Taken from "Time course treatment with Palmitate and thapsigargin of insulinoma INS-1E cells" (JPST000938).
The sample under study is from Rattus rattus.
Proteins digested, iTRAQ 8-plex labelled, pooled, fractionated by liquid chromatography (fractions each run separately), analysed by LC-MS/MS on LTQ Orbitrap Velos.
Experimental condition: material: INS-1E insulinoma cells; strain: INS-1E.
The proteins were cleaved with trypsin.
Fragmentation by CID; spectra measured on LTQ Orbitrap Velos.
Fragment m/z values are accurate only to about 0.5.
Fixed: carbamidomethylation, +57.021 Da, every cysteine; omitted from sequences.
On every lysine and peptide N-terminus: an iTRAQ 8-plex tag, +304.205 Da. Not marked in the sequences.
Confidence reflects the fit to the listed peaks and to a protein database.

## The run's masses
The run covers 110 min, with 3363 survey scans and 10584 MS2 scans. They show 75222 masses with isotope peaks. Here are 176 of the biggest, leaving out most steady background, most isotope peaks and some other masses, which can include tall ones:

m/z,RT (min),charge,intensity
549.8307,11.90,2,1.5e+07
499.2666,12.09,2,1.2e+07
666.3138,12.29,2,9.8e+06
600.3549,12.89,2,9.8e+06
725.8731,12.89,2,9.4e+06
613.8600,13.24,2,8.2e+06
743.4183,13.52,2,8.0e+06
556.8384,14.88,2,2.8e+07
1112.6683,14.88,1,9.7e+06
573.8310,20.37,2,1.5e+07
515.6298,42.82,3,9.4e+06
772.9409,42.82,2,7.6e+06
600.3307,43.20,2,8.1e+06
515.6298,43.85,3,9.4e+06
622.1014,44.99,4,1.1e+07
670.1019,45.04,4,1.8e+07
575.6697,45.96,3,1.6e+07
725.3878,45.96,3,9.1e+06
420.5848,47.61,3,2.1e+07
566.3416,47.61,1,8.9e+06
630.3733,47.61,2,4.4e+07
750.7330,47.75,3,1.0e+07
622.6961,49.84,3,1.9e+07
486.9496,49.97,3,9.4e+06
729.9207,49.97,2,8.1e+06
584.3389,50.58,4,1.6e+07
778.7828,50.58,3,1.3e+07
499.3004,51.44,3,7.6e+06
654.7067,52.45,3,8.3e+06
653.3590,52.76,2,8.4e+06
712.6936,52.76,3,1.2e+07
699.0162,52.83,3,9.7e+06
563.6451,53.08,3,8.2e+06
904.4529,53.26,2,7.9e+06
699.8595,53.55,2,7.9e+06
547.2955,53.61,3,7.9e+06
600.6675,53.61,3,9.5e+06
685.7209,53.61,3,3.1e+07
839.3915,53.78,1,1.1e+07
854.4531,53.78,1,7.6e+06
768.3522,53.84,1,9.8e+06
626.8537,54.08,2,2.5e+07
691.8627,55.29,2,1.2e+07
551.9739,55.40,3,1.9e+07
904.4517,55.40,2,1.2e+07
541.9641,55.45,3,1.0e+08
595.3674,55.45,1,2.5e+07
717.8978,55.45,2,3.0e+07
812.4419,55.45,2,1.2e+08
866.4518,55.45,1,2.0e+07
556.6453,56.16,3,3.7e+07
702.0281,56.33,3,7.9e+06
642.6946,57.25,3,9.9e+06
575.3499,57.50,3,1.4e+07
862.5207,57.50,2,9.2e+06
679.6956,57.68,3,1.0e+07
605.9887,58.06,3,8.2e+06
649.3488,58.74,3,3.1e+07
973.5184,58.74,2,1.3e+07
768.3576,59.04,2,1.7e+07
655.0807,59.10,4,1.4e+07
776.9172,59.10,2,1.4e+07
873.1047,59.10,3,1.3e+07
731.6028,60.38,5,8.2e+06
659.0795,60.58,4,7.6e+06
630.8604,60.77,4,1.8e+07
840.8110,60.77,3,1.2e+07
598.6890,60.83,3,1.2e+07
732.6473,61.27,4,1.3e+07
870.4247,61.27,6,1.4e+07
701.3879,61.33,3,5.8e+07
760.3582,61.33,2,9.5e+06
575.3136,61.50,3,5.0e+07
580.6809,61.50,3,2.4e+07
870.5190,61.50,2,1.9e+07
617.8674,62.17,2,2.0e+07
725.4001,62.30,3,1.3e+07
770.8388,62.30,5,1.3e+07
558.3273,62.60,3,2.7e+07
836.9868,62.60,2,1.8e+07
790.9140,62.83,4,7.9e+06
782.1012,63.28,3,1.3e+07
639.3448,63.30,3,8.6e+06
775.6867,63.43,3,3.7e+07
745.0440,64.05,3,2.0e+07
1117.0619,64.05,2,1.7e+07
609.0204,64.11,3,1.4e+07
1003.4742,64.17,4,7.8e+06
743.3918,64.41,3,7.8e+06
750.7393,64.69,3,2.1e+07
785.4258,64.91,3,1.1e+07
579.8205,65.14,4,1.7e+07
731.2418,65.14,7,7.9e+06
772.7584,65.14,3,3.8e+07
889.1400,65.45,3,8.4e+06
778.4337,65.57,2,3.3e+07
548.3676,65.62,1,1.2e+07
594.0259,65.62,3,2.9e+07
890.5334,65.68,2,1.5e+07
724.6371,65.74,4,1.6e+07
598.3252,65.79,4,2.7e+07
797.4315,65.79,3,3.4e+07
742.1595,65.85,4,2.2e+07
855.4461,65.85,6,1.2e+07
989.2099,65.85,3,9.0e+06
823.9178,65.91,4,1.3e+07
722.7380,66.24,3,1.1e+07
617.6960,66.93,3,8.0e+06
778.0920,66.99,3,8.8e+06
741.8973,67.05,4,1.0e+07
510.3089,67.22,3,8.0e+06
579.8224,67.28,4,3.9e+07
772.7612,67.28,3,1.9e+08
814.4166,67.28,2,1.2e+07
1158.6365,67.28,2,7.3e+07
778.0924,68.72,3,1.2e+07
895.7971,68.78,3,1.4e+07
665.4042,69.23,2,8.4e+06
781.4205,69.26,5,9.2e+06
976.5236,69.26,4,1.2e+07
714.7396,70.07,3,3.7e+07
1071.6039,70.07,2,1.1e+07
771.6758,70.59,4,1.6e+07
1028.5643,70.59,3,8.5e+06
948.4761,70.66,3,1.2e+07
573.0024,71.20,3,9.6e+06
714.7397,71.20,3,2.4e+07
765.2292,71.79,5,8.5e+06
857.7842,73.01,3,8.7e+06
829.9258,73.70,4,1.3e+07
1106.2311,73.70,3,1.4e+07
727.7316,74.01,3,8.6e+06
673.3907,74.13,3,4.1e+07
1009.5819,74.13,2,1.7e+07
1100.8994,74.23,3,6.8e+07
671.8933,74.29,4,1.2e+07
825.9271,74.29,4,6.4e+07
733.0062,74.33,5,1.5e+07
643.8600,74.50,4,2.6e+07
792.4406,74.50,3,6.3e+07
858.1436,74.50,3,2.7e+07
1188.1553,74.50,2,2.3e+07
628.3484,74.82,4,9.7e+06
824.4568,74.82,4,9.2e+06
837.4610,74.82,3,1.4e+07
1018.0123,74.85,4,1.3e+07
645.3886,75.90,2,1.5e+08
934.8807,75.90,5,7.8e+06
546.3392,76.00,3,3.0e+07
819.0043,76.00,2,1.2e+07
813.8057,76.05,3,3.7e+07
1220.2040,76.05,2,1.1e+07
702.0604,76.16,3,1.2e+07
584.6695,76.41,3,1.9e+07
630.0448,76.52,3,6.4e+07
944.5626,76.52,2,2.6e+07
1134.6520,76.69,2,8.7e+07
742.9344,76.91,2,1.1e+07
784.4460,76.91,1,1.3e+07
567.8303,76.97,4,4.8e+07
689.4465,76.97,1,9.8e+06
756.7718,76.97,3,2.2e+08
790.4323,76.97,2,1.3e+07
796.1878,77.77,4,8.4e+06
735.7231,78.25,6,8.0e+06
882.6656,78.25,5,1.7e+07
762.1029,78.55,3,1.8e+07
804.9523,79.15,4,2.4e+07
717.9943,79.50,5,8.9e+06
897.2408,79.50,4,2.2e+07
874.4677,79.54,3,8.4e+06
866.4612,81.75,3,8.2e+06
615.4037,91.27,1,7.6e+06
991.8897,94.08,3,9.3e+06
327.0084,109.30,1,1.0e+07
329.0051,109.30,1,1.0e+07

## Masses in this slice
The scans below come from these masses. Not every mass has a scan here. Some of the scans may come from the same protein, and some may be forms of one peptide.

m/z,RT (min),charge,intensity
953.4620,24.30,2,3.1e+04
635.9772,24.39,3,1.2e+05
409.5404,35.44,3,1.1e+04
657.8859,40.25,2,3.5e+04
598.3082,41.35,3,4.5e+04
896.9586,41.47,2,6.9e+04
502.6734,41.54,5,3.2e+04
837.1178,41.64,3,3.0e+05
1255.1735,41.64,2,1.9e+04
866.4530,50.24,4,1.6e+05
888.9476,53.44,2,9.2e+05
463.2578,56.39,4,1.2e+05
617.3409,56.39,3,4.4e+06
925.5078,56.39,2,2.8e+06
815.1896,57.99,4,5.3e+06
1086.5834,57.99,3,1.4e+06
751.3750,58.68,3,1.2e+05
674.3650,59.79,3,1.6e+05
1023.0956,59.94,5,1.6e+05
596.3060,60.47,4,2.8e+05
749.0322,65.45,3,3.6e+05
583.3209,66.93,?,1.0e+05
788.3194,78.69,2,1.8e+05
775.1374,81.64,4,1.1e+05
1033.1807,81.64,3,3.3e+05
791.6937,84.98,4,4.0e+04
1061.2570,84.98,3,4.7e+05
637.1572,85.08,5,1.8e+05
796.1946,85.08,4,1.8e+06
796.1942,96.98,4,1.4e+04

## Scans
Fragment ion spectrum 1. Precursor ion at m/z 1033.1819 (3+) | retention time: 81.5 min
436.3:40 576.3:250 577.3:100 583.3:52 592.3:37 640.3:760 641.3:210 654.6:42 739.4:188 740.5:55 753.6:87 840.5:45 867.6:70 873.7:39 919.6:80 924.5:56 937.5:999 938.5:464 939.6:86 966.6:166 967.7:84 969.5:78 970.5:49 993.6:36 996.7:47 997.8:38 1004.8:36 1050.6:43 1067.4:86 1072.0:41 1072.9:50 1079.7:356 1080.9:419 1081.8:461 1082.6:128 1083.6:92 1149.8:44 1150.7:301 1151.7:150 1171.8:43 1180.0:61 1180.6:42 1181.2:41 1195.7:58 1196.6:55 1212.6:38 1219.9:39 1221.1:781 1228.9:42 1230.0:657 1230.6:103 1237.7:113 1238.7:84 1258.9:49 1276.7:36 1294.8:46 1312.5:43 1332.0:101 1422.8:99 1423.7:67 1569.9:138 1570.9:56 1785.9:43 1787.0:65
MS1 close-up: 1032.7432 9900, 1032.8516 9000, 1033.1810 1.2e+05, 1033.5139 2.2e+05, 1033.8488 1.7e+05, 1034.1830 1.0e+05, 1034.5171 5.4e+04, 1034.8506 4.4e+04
What it could be:
1. TTFVNVIASGQFSEDM[+15.9949]IPTVGFNM[+15.9949]R | almost certain
Protein: ADP-ribosylation factor-like protein 8B (Arl8b, Q66HA6, Rattus norvegicus)
Assigned peaks:
436.3  y3
583.3  y4
640.3  y5
641.3  y5 isotope
654.6  b3
739.4  y6
740.5  y6 isotope
753.6  b4
840.5  y7
867.6  b5
919.6  y8-H2O
937.5  y8
938.5  y8 isotope
966.6  b6
967.7  b6 isotope
1050.6  y9
1079.7  b7
1080.9  b17++
1150.7  b8
1151.7  b8 isotope
1180.6  y10-NH3
1230.0  b20++
1237.7  b9
1238.7  b9 isotope
1294.8  b10
1312.5  y11
1332.0  b22++
1422.8  b11
1423.7  b11 isotope
1569.9  b12
1570.9  b12 isotope

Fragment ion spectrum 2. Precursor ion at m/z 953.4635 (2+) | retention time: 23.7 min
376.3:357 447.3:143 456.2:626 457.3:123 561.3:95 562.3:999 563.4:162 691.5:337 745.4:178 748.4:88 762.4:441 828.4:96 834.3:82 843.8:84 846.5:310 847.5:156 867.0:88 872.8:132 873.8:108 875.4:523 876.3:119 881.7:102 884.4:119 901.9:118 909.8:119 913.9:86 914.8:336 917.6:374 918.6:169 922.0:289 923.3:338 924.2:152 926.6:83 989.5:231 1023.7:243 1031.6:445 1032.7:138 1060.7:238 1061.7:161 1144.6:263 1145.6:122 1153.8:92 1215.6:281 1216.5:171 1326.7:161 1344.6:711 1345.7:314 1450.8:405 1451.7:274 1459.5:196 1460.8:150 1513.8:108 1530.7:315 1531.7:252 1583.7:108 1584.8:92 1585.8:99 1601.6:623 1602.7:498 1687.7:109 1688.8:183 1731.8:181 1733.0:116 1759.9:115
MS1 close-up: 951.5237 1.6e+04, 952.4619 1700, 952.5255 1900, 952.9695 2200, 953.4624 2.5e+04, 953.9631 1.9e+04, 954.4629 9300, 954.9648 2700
What it could be:
1. AADEALNATSSN[+0.9840]GSHR | almost certain
Protein: Stromal interaction molecule 1 (Stim1, P84903, Rattus norvegicus)
Assigned peaks:
376.3  b1
447.3  b2
456.2  y4
457.3  y4 isotope
562.3  b3
563.4  b3 isotope
691.5  b4
745.4  y7
762.4  b5
828.4  y8-H2O
846.5  y8
875.4  b6
876.3  b6 isotope
917.6  y9
918.6  y9 isotope
989.5  b7
1031.6  y10
1032.7  y10 isotope
1060.7  b8
1061.7  b8 isotope
1144.6  y11
1145.6  y11 isotope
1215.6  y12
1216.5  y12 isotope
1326.7  y13-H2O
1344.6  y13
1345.7  y13 isotope
1450.8  b12
1451.7  b12 isotope
1513.8  y15-NH3
1530.7  y15
1531.7  y15 isotope
1731.8  b15
1733.0  b15 isotope

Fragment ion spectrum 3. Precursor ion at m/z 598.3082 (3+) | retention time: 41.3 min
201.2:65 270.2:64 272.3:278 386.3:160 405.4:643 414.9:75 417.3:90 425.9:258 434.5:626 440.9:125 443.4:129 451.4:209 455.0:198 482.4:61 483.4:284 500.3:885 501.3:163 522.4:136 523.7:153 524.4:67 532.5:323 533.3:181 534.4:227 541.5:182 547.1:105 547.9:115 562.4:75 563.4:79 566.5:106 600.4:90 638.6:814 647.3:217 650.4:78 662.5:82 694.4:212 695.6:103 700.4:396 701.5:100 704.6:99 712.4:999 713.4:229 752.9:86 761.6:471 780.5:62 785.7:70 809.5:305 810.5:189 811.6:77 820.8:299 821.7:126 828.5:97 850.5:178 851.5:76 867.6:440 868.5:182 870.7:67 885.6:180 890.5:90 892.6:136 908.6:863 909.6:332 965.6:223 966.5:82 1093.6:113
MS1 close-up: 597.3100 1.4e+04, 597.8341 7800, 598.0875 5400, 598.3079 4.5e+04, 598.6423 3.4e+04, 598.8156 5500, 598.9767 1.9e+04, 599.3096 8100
What it could be:
1. EYDPVGQTVNNPR | almost certain
Protein: Exportin-2 (Cse1l, A0ABK0L107, Rattus norvegicus)
Assigned peaks:
272.3  y2
386.3  y3
405.4  b4++
414.9  y7++
434.5  b1 or y8-H2O++
443.4  y8++
482.4  y4-H2O
483.4  b6++
500.3  y4
501.3  y4 isotope
532.5  y10-H2O++
541.5  y10++
638.6  b9-H2O++
647.3  b9++
694.4  b3-H2O
695.6  b3-H2O isotope
700.4  y6
701.5  y6 isotope
704.6  b10++
712.4  b3
713.4  b3 isotope
761.6  b11++
809.5  b4
810.5  b4 isotope
828.5  y7
885.6  y8
890.5  b5-H2O
908.6  b5
909.6  b5 isotope
965.6  b6
966.5  b6 isotope
1093.6  b7

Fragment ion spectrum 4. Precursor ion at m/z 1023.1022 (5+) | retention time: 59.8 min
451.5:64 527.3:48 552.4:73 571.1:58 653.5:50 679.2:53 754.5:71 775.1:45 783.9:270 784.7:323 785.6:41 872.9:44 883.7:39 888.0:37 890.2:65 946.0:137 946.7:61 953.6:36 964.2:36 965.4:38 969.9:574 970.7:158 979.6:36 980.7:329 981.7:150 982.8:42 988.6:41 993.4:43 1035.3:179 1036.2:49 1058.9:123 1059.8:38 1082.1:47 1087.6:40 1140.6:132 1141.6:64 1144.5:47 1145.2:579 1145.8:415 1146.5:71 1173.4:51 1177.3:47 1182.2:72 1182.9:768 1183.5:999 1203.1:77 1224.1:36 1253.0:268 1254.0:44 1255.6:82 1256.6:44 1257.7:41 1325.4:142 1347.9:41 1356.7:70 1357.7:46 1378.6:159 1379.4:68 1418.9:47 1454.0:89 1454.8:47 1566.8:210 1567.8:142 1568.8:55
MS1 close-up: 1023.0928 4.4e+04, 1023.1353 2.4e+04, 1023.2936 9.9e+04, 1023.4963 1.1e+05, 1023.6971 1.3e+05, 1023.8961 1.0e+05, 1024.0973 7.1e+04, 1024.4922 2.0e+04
What it could be:
1. FKEGTCQLGDQCCYSHSPAAPVASGDIPITDCPETTTK | highly likely
Protein: tRNA (guanine(26)-N(2))-dimethyltransferase (Trmt1, A0A140UHW6, Rattus norvegicus)
Assigned peaks:
451.5  y1
552.4  y2
653.5  y3
754.5  y4
783.9  y11++
872.9  b10++
946.0  b19+++
969.9  b20+++ or y15++
980.7  y6
981.7  y6 isotope
1058.9  b23+++
1140.6  y7
1141.6  y7 isotope
1145.2  b26+++
1182.9  b27+++
1253.0  b29+++
1255.6  y8
1256.6  y8 isotope
1356.7  y9
1357.7  y9 isotope
1378.6  y24++
1454.0  b20++
1566.8  y11
1567.8  y11 isotope

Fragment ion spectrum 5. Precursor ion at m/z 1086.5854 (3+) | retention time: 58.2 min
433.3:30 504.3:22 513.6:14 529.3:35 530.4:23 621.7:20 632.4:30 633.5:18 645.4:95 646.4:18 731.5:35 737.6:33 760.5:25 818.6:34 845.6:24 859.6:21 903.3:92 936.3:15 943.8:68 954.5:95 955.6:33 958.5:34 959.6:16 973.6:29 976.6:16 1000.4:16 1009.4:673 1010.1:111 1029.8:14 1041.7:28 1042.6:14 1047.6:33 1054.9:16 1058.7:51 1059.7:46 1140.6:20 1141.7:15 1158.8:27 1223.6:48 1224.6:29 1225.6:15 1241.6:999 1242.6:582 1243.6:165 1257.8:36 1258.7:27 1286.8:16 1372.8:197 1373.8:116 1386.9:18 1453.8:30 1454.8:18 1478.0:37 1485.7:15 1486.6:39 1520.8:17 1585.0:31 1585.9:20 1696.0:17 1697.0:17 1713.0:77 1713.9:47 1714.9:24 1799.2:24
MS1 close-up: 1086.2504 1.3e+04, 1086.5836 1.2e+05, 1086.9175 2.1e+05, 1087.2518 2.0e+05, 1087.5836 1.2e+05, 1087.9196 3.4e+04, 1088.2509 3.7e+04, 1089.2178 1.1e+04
What it could be:
1. QAQVNLTVVDKPDPPAGTPCASDIR | almost certain
Protein: Myosin light chain kinase, smooth muscle (Mylk, D3ZFU9, Rattus norvegicus)
Assigned peaks:
433.3  b1
504.3  b2
621.7  y12++
632.4  b3
731.5  b4
818.6  y7
845.6  b5
903.3  b11++
943.8  y15++
1009.4  b13++
1047.6  y10
1140.6  b8-H2O
1141.7  b8-H2O isotope
1158.8  b8
1223.6  y12-H2O
1224.6  y12-H2O isotope
1241.6  y12
1242.6  y12 isotope
1257.8  b9
1258.7  b9 isotope
1372.8  b10
1373.8  b10 isotope
1453.8  y14
1454.8  y14 isotope

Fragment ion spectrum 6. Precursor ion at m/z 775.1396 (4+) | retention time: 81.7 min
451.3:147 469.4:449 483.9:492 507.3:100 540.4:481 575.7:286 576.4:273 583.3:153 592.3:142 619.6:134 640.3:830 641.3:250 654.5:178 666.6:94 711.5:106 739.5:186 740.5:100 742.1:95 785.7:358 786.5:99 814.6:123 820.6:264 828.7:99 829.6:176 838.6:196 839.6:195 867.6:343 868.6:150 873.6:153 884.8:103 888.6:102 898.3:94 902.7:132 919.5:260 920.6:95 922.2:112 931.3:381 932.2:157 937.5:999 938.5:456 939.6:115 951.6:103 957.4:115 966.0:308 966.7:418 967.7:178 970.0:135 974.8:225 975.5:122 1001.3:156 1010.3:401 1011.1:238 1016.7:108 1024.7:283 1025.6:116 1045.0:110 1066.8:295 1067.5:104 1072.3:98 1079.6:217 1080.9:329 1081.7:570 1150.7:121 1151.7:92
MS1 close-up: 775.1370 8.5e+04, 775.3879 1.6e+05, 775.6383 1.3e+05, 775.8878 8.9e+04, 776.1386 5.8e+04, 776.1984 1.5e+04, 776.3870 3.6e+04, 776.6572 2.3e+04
The same neutral mass as scan 1, at another charge and at about the same time. The peaks in common include scan 1's b6, b7, b8, b17++, y4, y5, y6 and y8.
What it could be:
1. TTFVNVIASGQFSEDM[+15.9949]IPTVGFNM[+15.9949]R | highly likely
Protein: ADP-ribosylation factor-like protein 8B (Arl8b, Q66HA6, Rattus norvegicus)
Assigned peaks:
469.4  y8++
507.3  b2
583.3  y4
640.3  y5
641.3  y5 isotope
654.5  b3
739.5  y6
740.5  y6 isotope
785.7  b12++
838.6  y14++
867.6  b5
868.6  b5 isotope
902.7  y15++
919.5  y8-H2O
920.6  y8-H2O isotope
931.3  y16++
937.5  y8
938.5  y8 isotope
966.7  b6
967.7  b6 isotope
974.8  y17++
1010.3  y18++
1024.7  b16++
1066.8  y19++
1079.6  b7
1080.9  b17++
1150.7  b8
1151.7  b8 isotope

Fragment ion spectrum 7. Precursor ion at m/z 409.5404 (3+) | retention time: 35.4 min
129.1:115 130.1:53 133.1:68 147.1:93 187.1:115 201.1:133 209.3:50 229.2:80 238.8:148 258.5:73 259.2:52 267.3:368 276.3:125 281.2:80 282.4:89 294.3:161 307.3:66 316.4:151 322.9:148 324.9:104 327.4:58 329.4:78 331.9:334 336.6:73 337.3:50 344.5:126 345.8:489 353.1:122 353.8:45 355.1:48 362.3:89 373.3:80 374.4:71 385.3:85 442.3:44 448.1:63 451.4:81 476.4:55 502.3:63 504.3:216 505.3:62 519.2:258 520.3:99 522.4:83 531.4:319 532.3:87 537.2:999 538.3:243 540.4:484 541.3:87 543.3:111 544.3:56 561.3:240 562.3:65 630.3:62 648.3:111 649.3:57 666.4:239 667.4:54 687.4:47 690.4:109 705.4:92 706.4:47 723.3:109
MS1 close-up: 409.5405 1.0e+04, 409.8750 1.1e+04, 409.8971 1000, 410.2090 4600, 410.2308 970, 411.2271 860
What it could be:
1. METGNNTR | more likely than not
Protein: Olfactory receptor (Or7a39, A0ABK0M746, Rattus norvegicus), if the peptide is right
Assigned peaks:
276.3  y2
281.2  y5++
331.9  y6++
362.3  b4++
476.4  b6++
504.3  y4
505.3  y4 isotope
537.2  a2
561.3  y5
562.3  y5 isotope
648.3  b3-H2O
649.3  b3-H2O isotope
666.4  b3
667.4  b3 isotope
705.4  b4-H2O
706.4  b4-H2O isotope
723.3  b4

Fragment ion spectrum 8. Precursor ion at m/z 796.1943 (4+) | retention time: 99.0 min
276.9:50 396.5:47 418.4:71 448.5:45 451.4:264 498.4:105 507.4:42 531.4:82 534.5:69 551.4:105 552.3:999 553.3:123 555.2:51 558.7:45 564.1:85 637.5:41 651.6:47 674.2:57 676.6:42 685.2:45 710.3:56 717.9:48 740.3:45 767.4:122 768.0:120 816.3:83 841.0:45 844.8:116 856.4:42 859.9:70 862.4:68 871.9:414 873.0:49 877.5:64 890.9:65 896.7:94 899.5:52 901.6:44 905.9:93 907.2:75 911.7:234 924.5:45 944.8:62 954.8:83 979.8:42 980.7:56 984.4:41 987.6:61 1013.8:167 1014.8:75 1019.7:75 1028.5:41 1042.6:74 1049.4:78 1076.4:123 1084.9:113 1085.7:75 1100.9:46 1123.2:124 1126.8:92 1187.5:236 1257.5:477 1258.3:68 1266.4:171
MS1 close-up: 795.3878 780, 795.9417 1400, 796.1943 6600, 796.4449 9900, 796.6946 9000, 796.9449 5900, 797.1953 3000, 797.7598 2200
What it could be:
1. LLPQGTVIFEDISIEHFEGTVTK | almost certain
Protein: Cold shock domain-containing protein E1 (Csde1, P18395, Rattus norvegicus)
Assigned peaks:
276.9  y2++
418.4  b1
451.4  y1
531.4  b2
552.3  y2
553.3  y2 isotope
564.1  b8++
651.6  y3
767.4  y11-H2O++
816.3  b12++
980.7  b15++
1013.8  b7
1014.8  b7 isotope
1028.5  y15++
1076.4  y16-H2O++
1084.9  y16++
1126.8  b8
1187.5  b18++
1257.5  b20-H2O++
1266.4  b20++

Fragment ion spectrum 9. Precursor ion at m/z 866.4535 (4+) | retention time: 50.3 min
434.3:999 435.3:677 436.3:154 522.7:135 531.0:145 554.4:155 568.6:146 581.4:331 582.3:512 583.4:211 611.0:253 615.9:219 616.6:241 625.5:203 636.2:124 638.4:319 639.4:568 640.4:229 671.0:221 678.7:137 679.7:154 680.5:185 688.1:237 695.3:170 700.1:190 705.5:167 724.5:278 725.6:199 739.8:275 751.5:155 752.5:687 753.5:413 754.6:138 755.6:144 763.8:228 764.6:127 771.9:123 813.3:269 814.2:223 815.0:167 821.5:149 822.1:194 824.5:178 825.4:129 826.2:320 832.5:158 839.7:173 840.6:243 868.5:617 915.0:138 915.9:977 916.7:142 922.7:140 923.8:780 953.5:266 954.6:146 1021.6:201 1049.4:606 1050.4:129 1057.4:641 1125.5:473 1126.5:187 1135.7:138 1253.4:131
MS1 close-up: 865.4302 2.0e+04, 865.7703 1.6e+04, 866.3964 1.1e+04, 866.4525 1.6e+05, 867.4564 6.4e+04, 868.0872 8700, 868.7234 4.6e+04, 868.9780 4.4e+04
What it could be: no confident match

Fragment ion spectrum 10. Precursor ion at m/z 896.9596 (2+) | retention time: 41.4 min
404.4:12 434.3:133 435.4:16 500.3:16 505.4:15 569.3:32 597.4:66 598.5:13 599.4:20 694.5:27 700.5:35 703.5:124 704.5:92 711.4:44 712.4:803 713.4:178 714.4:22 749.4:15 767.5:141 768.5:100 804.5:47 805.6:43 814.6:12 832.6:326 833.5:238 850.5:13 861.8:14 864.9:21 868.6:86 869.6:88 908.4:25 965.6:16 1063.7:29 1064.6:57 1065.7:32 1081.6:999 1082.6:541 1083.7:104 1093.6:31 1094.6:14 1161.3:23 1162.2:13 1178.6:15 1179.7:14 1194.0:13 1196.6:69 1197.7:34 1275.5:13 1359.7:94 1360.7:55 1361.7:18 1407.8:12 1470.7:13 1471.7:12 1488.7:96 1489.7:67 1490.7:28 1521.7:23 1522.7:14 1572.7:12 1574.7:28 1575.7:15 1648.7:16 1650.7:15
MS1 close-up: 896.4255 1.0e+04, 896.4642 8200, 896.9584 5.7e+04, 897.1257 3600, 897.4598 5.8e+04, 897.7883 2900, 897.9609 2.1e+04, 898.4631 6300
The same neutral mass as scan 3, at another charge and at about the same time. Recurring here: scan 3's b3, b5, b6, b7 and y6.
What it could be:
1. EYDPVGQTVNNPR | almost certain
Protein: Exportin-2 (Cse1l, A0ABK0L107, Rattus norvegicus)
Assigned peaks:
434.3  b1
435.4  b1 isotope
569.3  a2
597.4  b2
598.5  b2 isotope
599.4  y5
694.5  b3-H2O
700.5  y6
712.4  b3
713.4  b3 isotope
868.6  y8-NH3
908.4  b5
965.6  b6
1063.7  y10-H2O
1064.6  y10-NH3
1081.6  y10
1082.6  y10 isotope
1093.6  b7
1094.6  b7 isotope
1196.6  y11
1197.7  y11 isotope
1359.7  y12
1360.7  y12 isotope
1521.7  b11
1522.7  b11 isotope

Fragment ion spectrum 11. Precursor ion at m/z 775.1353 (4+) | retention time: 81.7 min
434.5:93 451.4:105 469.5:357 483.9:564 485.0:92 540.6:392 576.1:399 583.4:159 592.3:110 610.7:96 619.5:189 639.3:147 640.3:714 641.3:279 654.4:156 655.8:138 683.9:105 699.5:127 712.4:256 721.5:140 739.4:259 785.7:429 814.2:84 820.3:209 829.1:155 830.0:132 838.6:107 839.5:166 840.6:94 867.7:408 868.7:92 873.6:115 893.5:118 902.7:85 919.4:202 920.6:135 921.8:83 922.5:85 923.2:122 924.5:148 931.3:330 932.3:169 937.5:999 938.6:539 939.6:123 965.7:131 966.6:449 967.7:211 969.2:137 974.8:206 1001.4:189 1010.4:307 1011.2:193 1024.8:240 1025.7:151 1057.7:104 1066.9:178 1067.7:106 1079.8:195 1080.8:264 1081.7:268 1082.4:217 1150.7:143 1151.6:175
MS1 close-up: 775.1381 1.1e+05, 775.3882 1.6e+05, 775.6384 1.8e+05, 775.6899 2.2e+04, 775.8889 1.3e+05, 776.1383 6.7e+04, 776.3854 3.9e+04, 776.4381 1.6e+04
The same neutral mass as scan 1, at another charge and at about the same time. Shared peaks include scan 1's b5, b6, b7, b8, y4, y5, y6 and y8.
What it could be:
1. TTFVNVIASGQFSEDM[+15.9949]IPTVGFNM[+15.9949]R | almost certain
Protein: ADP-ribosylation factor-like protein 8B (Arl8b, Q66HA6, Rattus norvegicus)
Assigned peaks:
469.5  y8++
576.1  b8++
583.4  y4
640.3  y5
641.3  y5 isotope
654.4  b3
721.5  y12++
739.4  y6
785.7  b12++
829.1  b13++
838.6  y14++
839.5  a5
867.7  b5
868.7  b5 isotope
893.5  b14++ or y15-H2O++
902.7  y15++
931.3  y16++
937.5  y8
938.6  y8 isotope
966.6  b6
967.7  b6 isotope
1010.4  y18++
1024.8  b16++
1079.8  b7
1150.7  b8

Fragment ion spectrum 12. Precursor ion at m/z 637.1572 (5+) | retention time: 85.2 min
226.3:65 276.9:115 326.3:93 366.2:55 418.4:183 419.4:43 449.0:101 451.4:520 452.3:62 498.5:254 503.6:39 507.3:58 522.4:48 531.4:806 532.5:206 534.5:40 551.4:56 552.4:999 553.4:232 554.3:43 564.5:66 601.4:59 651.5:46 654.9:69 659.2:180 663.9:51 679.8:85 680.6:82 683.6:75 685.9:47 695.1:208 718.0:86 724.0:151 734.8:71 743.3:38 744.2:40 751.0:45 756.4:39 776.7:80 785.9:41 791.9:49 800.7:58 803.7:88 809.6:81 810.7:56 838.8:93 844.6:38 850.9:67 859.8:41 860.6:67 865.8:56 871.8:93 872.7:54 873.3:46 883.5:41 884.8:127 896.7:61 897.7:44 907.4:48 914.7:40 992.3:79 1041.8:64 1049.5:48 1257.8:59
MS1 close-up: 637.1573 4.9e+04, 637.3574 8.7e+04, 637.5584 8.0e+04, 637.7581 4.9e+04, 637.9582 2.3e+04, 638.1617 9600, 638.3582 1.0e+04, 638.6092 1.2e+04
Same neutral mass as scan 8, in a different charge state, but 14 min earlier. The peaks in common include that scan's b1, b2, y1, y2, y2++ and y3.
What it could be:
1. LLPQGTVIFEDISIEHFEGTVTK | almost certain
Protein: Cold shock domain-containing protein E1 (Csde1, P18395, Rattus norvegicus)
Assigned peaks:
226.3  y1++
276.9  y2++
326.3  y3++
418.4  b1
419.4  b1 isotope
451.4  y1
452.3  y1 isotope
531.4  b2
532.5  b2 isotope
552.4  y2
553.4  y2 isotope
651.5  y3
724.0  y16+++ or y10-H2O++
776.7  y11++
809.6  y5
884.8  y21+++
896.7  b6-H2O
914.7  b6

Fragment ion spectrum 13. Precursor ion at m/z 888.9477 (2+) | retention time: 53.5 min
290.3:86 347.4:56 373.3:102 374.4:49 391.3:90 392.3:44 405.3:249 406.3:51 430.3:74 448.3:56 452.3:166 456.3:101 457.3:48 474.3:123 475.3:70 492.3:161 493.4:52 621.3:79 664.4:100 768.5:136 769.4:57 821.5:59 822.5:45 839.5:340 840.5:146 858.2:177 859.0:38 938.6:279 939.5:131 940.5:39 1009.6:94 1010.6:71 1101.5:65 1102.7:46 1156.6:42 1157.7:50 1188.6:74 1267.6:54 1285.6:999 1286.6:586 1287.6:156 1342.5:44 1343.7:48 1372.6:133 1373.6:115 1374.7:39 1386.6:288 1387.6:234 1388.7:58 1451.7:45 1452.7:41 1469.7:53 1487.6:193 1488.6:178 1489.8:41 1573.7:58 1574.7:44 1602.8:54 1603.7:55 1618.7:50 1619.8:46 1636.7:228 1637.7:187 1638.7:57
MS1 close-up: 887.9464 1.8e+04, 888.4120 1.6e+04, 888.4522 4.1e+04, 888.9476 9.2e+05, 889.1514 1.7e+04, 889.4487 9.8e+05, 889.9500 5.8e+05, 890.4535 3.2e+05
What it could be: unassigned

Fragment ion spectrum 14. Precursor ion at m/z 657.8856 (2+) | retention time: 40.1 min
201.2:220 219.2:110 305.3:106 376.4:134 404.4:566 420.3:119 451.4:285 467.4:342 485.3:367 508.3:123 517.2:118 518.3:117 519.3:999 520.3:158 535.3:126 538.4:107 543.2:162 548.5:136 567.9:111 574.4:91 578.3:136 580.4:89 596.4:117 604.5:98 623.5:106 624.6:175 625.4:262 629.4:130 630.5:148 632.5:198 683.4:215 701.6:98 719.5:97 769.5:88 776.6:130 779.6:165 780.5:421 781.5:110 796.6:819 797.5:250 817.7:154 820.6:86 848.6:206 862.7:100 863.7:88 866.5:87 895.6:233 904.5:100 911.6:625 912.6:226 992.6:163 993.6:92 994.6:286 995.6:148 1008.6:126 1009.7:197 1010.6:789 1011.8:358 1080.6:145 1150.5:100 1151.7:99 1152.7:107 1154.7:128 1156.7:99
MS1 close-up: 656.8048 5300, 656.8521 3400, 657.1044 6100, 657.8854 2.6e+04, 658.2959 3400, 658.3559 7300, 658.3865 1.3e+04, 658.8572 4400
What it could be: unknown

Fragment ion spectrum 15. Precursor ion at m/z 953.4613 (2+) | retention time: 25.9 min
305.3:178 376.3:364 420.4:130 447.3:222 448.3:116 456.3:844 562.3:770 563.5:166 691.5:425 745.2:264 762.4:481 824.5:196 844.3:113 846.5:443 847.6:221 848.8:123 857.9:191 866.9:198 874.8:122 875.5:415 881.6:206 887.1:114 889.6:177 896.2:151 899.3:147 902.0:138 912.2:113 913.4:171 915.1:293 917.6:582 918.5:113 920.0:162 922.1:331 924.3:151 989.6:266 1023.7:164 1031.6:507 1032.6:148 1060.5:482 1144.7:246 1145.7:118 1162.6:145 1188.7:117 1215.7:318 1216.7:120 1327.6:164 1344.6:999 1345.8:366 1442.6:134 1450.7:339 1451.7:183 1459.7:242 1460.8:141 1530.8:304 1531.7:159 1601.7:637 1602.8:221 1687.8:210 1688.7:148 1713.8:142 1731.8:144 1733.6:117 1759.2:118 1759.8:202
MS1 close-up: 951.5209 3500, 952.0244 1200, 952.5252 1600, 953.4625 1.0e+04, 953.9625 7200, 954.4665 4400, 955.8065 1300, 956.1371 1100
The same precursor as scan 2, but 2 min later. Recurring here: scan 2's y4, y7, y8, y9, y10, y12, y13 and y15.
What it could be:
1. AADEALNATSSN[+0.9840]GSHR | almost certain
Protein: Stromal interaction molecule 1 (Stim1, P84903, Rattus norvegicus)
Assigned peaks:
376.3  b1
447.3  b2
456.3  y4
562.3  b3
563.5  b3 isotope
691.5  b4
745.2  y7
762.4  b5
846.5  y8
875.5  b6
917.6  y9
918.5  y9 isotope
989.6  b7
1031.6  y10
1032.6  y10 isotope
1060.5  b8
1144.7  y11 or b9-NH3
1215.7  y12
1216.7  y12 isotope
1344.6  y13
1345.8  y13 isotope
1442.6  y14-NH3
1450.7  b12
1451.7  b12 isotope
1459.7  y14
1460.8  y14 isotope
1530.8  y15
1531.7  y15 isotope
1713.8  b15-H2O
1731.8  b15

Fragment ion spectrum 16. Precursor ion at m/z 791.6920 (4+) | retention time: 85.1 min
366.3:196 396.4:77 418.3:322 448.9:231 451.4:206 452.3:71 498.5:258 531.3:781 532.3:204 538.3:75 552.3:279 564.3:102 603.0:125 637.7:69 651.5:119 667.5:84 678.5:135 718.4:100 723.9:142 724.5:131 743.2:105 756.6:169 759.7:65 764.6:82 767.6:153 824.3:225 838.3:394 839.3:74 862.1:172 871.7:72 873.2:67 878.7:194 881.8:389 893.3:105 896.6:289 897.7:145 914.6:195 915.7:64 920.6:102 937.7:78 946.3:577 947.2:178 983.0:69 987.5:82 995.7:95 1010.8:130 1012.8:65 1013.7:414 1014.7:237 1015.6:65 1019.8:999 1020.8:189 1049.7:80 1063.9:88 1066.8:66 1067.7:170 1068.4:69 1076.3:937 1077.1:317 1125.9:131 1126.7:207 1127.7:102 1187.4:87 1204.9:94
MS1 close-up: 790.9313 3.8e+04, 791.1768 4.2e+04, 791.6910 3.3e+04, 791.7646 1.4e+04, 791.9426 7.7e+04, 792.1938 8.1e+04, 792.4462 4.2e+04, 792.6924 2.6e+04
Against scan 8, the neutral mass is about 18.01 Da lighter. Recurring here: scan 8's b1, b2, b7, b8, b18++, y1, y2 and y3. Moved by the same mass, divided by the ion's charge: scan 8's y15++ to 1019.8, y16++ to 1076.3.
What it could be:
1. LLPQGTVIFEDISIEHFEGT[-18.0106]VTK | more likely than not
2. LLPQGTVIFEDISIEHFE[-18.0106]GTVTK | less likely
Protein: Cold shock domain-containing protein E1 (Csde1, P18395, Rattus norvegicus)
Assigned peaks, assuming the first:
396.4  y5++
418.3  b1
451.4  y1
452.3  y1 isotope
531.3  b2
532.3  b2 isotope
552.3  y2
603.0  y8++
651.5  y3
667.5  y9++
723.9  y10++
756.6  b4
759.7  b11++
767.6  y11++
824.3  y12++
878.7  y21+++
881.8  y13++
896.6  b6-H2O
897.7  b6-H2O isotope
914.6  b6
915.7  b6 isotope
920.6  y6
946.3  y14++
995.7  b7-H2O
1013.7  b7
1014.7  b7 isotope
1019.8  y15++
1067.7  y7
1076.3  y16++
1125.9  y17++
1126.7  b8
1127.7  b8 isotope
1187.4  b18++
1204.9  y19++

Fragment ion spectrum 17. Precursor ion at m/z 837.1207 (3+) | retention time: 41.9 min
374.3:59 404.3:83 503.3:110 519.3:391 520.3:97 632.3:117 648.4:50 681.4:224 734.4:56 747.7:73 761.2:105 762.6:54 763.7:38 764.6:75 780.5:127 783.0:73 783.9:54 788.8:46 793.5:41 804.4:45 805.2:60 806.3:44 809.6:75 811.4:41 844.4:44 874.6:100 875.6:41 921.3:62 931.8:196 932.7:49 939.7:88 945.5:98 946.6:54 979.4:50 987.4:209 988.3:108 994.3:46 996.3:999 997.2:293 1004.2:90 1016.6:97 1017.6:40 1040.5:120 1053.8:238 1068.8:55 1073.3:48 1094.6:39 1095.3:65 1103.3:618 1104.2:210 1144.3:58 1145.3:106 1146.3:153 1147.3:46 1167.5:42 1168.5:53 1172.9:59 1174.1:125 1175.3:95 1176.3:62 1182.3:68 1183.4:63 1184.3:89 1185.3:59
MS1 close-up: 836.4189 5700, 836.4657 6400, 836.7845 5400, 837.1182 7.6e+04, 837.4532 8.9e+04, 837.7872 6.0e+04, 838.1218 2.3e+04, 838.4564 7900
What it could be:
1. VDEREKQAALEEEQAR | almost certain
Protein: Phosphatidylinositol-binding clathrin assembly protein (Picalm, O55012, Rattus norvegicus)
Assigned peaks:
374.3  y3
404.3  b1
503.3  y4
519.3  b2
520.3  b2 isotope
632.3  y5
648.4  b3
761.2  y6
783.0  b8++
804.4  b4
874.6  y7
875.6  y7 isotope
931.8  y13++
939.7  b11++
945.5  y8
946.6  y8 isotope
996.3  y14++
1004.2  b12++
1016.6  y9
1017.6  y9 isotope
1053.8  y15++
1068.8  b13++

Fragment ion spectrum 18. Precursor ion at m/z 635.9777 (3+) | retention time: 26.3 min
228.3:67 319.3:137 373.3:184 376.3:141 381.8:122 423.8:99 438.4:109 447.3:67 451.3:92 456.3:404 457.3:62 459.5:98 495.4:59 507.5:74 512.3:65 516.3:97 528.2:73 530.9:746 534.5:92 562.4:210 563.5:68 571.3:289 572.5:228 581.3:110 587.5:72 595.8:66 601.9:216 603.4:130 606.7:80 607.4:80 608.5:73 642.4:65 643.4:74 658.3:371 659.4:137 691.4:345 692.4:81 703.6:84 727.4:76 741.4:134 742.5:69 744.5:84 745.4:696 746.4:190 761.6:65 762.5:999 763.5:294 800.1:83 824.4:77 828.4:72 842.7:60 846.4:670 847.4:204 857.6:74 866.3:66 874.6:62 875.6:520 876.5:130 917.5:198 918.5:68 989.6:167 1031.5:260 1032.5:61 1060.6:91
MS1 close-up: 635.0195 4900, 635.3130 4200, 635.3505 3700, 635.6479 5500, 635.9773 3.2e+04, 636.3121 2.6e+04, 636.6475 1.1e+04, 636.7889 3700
The same neutral mass as scan 2, at another charge, but 3 min later. The peaks in common include scan 2's b6, b7, b8, y4, y7, y8, y9 and y10.
What it could be:
1. AADEALNATSSN[+0.9840]GSHR | highly likely
Protein: Stromal interaction molecule 1 (Stim1, P84903, Rattus norvegicus)
Assigned peaks:
373.3  y7++
376.3  b1
423.8  y8++
438.4  y4-H2O or b6++
447.3  b2
456.3  y4
457.3  y4 isotope
459.5  y9++
516.3  y10++
530.9  b8++
562.4  b3
563.5  b3 isotope
571.3  y5
581.3  b9++
658.3  y6
659.4  y6 isotope
691.4  b4
692.4  b4 isotope
727.4  y7-H2O
744.5  b5-H2O
745.4  y7
746.4  y7 isotope
762.5  b5
763.5  b5 isotope
828.4  y8-H2O
846.4  y8
847.4  y8 isotope
875.6  b6
876.5  b6 isotope
917.5  y9
918.5  y9 isotope
989.6  b7
1031.5  y10
1032.5  y10 isotope
1060.6  b8

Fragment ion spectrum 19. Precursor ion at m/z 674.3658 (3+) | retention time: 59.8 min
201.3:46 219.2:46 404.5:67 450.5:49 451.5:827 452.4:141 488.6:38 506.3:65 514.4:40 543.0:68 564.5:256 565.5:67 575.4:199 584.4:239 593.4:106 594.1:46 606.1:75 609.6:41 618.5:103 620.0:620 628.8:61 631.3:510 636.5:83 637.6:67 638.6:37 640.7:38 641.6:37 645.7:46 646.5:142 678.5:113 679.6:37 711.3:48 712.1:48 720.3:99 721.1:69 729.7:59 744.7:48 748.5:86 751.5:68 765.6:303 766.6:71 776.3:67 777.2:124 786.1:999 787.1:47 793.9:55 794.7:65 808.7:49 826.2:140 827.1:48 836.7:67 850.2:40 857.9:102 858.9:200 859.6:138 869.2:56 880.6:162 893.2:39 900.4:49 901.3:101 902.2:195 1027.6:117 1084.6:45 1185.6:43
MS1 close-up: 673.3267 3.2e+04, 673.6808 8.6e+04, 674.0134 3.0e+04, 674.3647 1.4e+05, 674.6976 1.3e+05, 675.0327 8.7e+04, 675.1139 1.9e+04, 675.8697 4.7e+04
What it could be:
1. M[+15.9949]LADEFGTASNIK | almost certain
Protein: Eukaryotic peptide chain release factor subunit 1 (Etf1, Q5U2Q7, Rattus norvegicus)
Assigned peaks:
451.5  y1
514.4  b6++
543.0  b7++
564.5  y2
584.4  b8-H2O++
593.4  b8++
618.5  b3-H2O
620.0  b9-H2O++
636.5  b3
678.5  y3
679.6  y3 isotope
748.5  y4-NH3
751.5  b4
765.6  y4
766.6  y4 isotope
777.2  b12-H2O++ or y12-NH3++
836.7  y5
880.6  b5
1027.6  b6
1084.6  b7
1185.6  b8

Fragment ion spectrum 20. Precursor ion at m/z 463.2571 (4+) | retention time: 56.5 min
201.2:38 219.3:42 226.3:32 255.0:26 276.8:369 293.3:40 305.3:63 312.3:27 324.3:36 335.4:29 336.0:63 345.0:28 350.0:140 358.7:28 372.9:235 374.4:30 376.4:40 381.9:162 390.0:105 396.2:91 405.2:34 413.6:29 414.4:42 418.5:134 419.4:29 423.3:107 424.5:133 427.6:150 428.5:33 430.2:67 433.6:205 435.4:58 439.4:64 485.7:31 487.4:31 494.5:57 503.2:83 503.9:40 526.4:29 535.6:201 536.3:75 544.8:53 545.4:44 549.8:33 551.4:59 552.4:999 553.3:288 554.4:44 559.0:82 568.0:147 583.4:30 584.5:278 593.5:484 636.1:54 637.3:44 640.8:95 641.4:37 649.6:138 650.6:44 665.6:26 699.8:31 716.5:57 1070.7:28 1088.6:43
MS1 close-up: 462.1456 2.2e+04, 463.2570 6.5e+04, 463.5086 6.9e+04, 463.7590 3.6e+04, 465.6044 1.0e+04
What it could be:
1. FTYEQDPITK | almost certain
Protein: Signal transducer and activator of transcription 1 (Stat1, A0A0G2JX93, Rattus norvegicus)
Assigned peaks:
276.8  y2++
381.9  y4++
423.3  b4++
424.5  a1
439.4  y5++
487.4  b5++
503.2  y6++
544.8  b6++
552.4  y2
559.0  y7-H2O++
568.0  y7++
584.5  b7-H2O++
593.5  b7++
649.6  y8++
665.6  y3
699.8  y9++
716.5  b3
1088.6  b6

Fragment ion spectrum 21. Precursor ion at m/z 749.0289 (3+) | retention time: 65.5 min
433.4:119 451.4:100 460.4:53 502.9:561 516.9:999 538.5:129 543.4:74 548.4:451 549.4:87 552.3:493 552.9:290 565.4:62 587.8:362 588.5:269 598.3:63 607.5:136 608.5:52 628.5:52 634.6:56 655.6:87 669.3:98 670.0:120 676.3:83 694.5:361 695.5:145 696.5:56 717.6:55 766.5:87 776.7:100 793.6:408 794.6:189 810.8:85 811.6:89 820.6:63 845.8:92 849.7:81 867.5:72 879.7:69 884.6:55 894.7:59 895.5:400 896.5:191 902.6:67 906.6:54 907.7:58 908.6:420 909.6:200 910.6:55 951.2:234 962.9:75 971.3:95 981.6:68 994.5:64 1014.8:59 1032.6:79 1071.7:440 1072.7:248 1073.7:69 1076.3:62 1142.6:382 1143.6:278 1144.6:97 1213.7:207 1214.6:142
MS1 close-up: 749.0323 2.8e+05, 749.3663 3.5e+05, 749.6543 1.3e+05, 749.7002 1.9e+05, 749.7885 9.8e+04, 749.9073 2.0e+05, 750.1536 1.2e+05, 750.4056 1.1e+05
What it could be:
1. QDW[+31.9898]EHAAYDVSFATIR | highly likely
Protein: Signal transducer and activator of transcription 1 (Stat1, A0A0G2JX93, Rattus norvegicus)
Assigned peaks:
433.4  b1
460.4  y4
516.9  b5++
548.4  b2
549.4  b2 isotope
552.3  b6++
587.8  b7++
607.5  y5
608.5  y5 isotope
669.3  b8++
676.3  y12++
694.5  y6
695.5  y6 isotope
766.5  b3
776.7  b10++
793.6  y7
794.6  y7 isotope
849.7  y14++
867.5  a4
884.6  b12-H2O++
895.5  b4
896.5  b4 isotope
908.6  y8
909.6  y8 isotope
1032.6  b5
1071.7  y9
1072.7  y9 isotope
1142.6  y10
1143.6  y10 isotope
1213.7  y11
1214.6  y11 isotope

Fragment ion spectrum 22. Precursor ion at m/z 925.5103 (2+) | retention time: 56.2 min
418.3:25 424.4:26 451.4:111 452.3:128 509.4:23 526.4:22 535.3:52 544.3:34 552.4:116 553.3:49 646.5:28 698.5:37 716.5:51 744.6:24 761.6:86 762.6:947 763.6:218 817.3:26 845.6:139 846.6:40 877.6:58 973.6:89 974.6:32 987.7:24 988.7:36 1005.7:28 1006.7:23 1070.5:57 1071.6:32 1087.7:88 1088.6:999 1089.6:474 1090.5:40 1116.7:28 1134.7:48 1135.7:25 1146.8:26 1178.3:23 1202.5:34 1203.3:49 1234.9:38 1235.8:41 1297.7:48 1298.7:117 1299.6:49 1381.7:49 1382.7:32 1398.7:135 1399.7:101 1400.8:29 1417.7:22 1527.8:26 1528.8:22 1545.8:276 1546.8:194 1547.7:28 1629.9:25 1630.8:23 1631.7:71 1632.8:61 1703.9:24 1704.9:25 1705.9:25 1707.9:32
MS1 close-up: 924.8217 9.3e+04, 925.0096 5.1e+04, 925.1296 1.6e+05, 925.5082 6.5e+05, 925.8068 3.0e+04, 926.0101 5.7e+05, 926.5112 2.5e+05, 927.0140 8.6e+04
Same neutral mass as scan 20, at another charge and at about the same time. The peaks in common include that scan's b3, b6 and y2.
What it could be:
1. FTYEQDPITK | almost certain
Protein: Signal transducer and activator of transcription 1 (Stat1, A0A0G2JX93, Rattus norvegicus)
Assigned peaks:
424.4  a1
451.4  y1
452.3  b1
552.4  y2
553.3  b2
698.5  b3-H2O
716.5  b3
744.6  y4-H2O
762.6  y4
763.6  y4 isotope
845.6  b4
846.6  b4 isotope
877.6  y5
973.6  b5
974.6  b5 isotope
987.7  y6-H2O
988.7  y6-NH3
1005.7  y6
1006.7  y6 isotope
1070.5  b6-H2O
1088.6  b6
1089.6  b6 isotope
1116.7  y7-H2O
1134.7  y7
1135.7  y7 isotope
1297.7  y8
1298.7  b8
1299.6  b8 isotope
1398.7  y9

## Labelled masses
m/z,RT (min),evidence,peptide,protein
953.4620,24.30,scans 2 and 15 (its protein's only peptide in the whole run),AADEALNATSSN[+0.9840]GSHR,Stim1 (rests on one peptide)
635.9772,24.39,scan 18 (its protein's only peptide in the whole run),AADEALNATSSN[+0.9840]GSHR,Stim1 (rests on one peptide)
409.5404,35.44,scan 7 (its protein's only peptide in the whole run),METGNNTR (uncertain),"Or7a39, if the peptide is right (rests on one peptide)"
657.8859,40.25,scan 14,not assigned,-
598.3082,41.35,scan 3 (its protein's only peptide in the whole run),EYDPVGQTVNNPR,Cse1l (rests on one peptide)
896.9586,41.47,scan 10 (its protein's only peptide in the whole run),EYDPVGQTVNNPR,Cse1l (rests on one peptide)
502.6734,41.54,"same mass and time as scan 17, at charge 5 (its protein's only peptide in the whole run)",VDEREKQAALEEEQAR,Picalm (rests on one peptide)
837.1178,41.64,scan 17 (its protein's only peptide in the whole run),VDEREKQAALEEEQAR,Picalm (rests on one peptide)
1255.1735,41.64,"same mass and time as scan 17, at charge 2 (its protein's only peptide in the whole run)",VDEREKQAALEEEQAR,Picalm (rests on one peptide)
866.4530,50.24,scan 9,not assigned,-
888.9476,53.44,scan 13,not assigned,-
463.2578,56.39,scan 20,FTYEQDPITK,Stat1
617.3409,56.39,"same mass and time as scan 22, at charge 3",FTYEQDPITK,Stat1
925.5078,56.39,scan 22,FTYEQDPITK,Stat1
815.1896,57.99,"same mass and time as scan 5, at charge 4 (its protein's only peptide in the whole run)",QAQVNLTVVDKPDPPAGTPCASDIR,Mylk (rests on one peptide)
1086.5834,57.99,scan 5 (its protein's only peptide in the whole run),QAQVNLTVVDKPDPPAGTPCASDIR,Mylk (rests on one peptide)
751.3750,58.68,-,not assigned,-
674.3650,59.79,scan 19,M[+15.9949]LADEFGTASNIK,Etf1
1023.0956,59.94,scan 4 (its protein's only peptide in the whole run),FKEGTCQLGDQCCYSHSPAAPVASGDIPITDCPETTTK,Trmt1 (rests on one peptide)
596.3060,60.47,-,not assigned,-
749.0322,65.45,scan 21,QDW[+31.9898]EHAAYDVSFATIR,Stat1
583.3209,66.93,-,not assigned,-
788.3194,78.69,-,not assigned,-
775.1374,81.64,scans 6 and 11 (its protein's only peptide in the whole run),TTFVNVIASGQFSEDM[+15.9949]IPTVGFNM[+15.9949]R,Arl8b (rests on one peptide)
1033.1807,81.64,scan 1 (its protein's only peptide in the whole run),TTFVNVIASGQFSEDM[+15.9949]IPTVGFNM[+15.9949]R,Arl8b (rests on one peptide)
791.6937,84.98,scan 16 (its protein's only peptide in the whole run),LLPQGTVIFEDISIEHFEGT[-18.0106]VTK (site uncertain),Csde1 (rests on one peptide)
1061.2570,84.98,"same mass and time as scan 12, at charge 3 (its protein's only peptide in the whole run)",LLPQGTVIFEDISIEHFEGTVTK,Csde1 (rests on one peptide)
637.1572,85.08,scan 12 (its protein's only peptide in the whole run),LLPQGTVIFEDISIEHFEGTVTK,Csde1 (rests on one peptide)
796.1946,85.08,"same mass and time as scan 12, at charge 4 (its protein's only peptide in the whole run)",LLPQGTVIFEDISIEHFEGTVTK,Csde1 (rests on one peptide)
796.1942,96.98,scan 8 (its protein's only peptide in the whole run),LLPQGTVIFEDISIEHFEGTVTK,Csde1 (rests on one peptide)

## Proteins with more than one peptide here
- Scans 20, 21 and 22: 2 peptides of Signal transducer and activator of transcription 1 (Stat1, A0A0G2JX93, Rattus norvegicus). These scans cover residues 485-500 and 731-740 of its 1205 residues.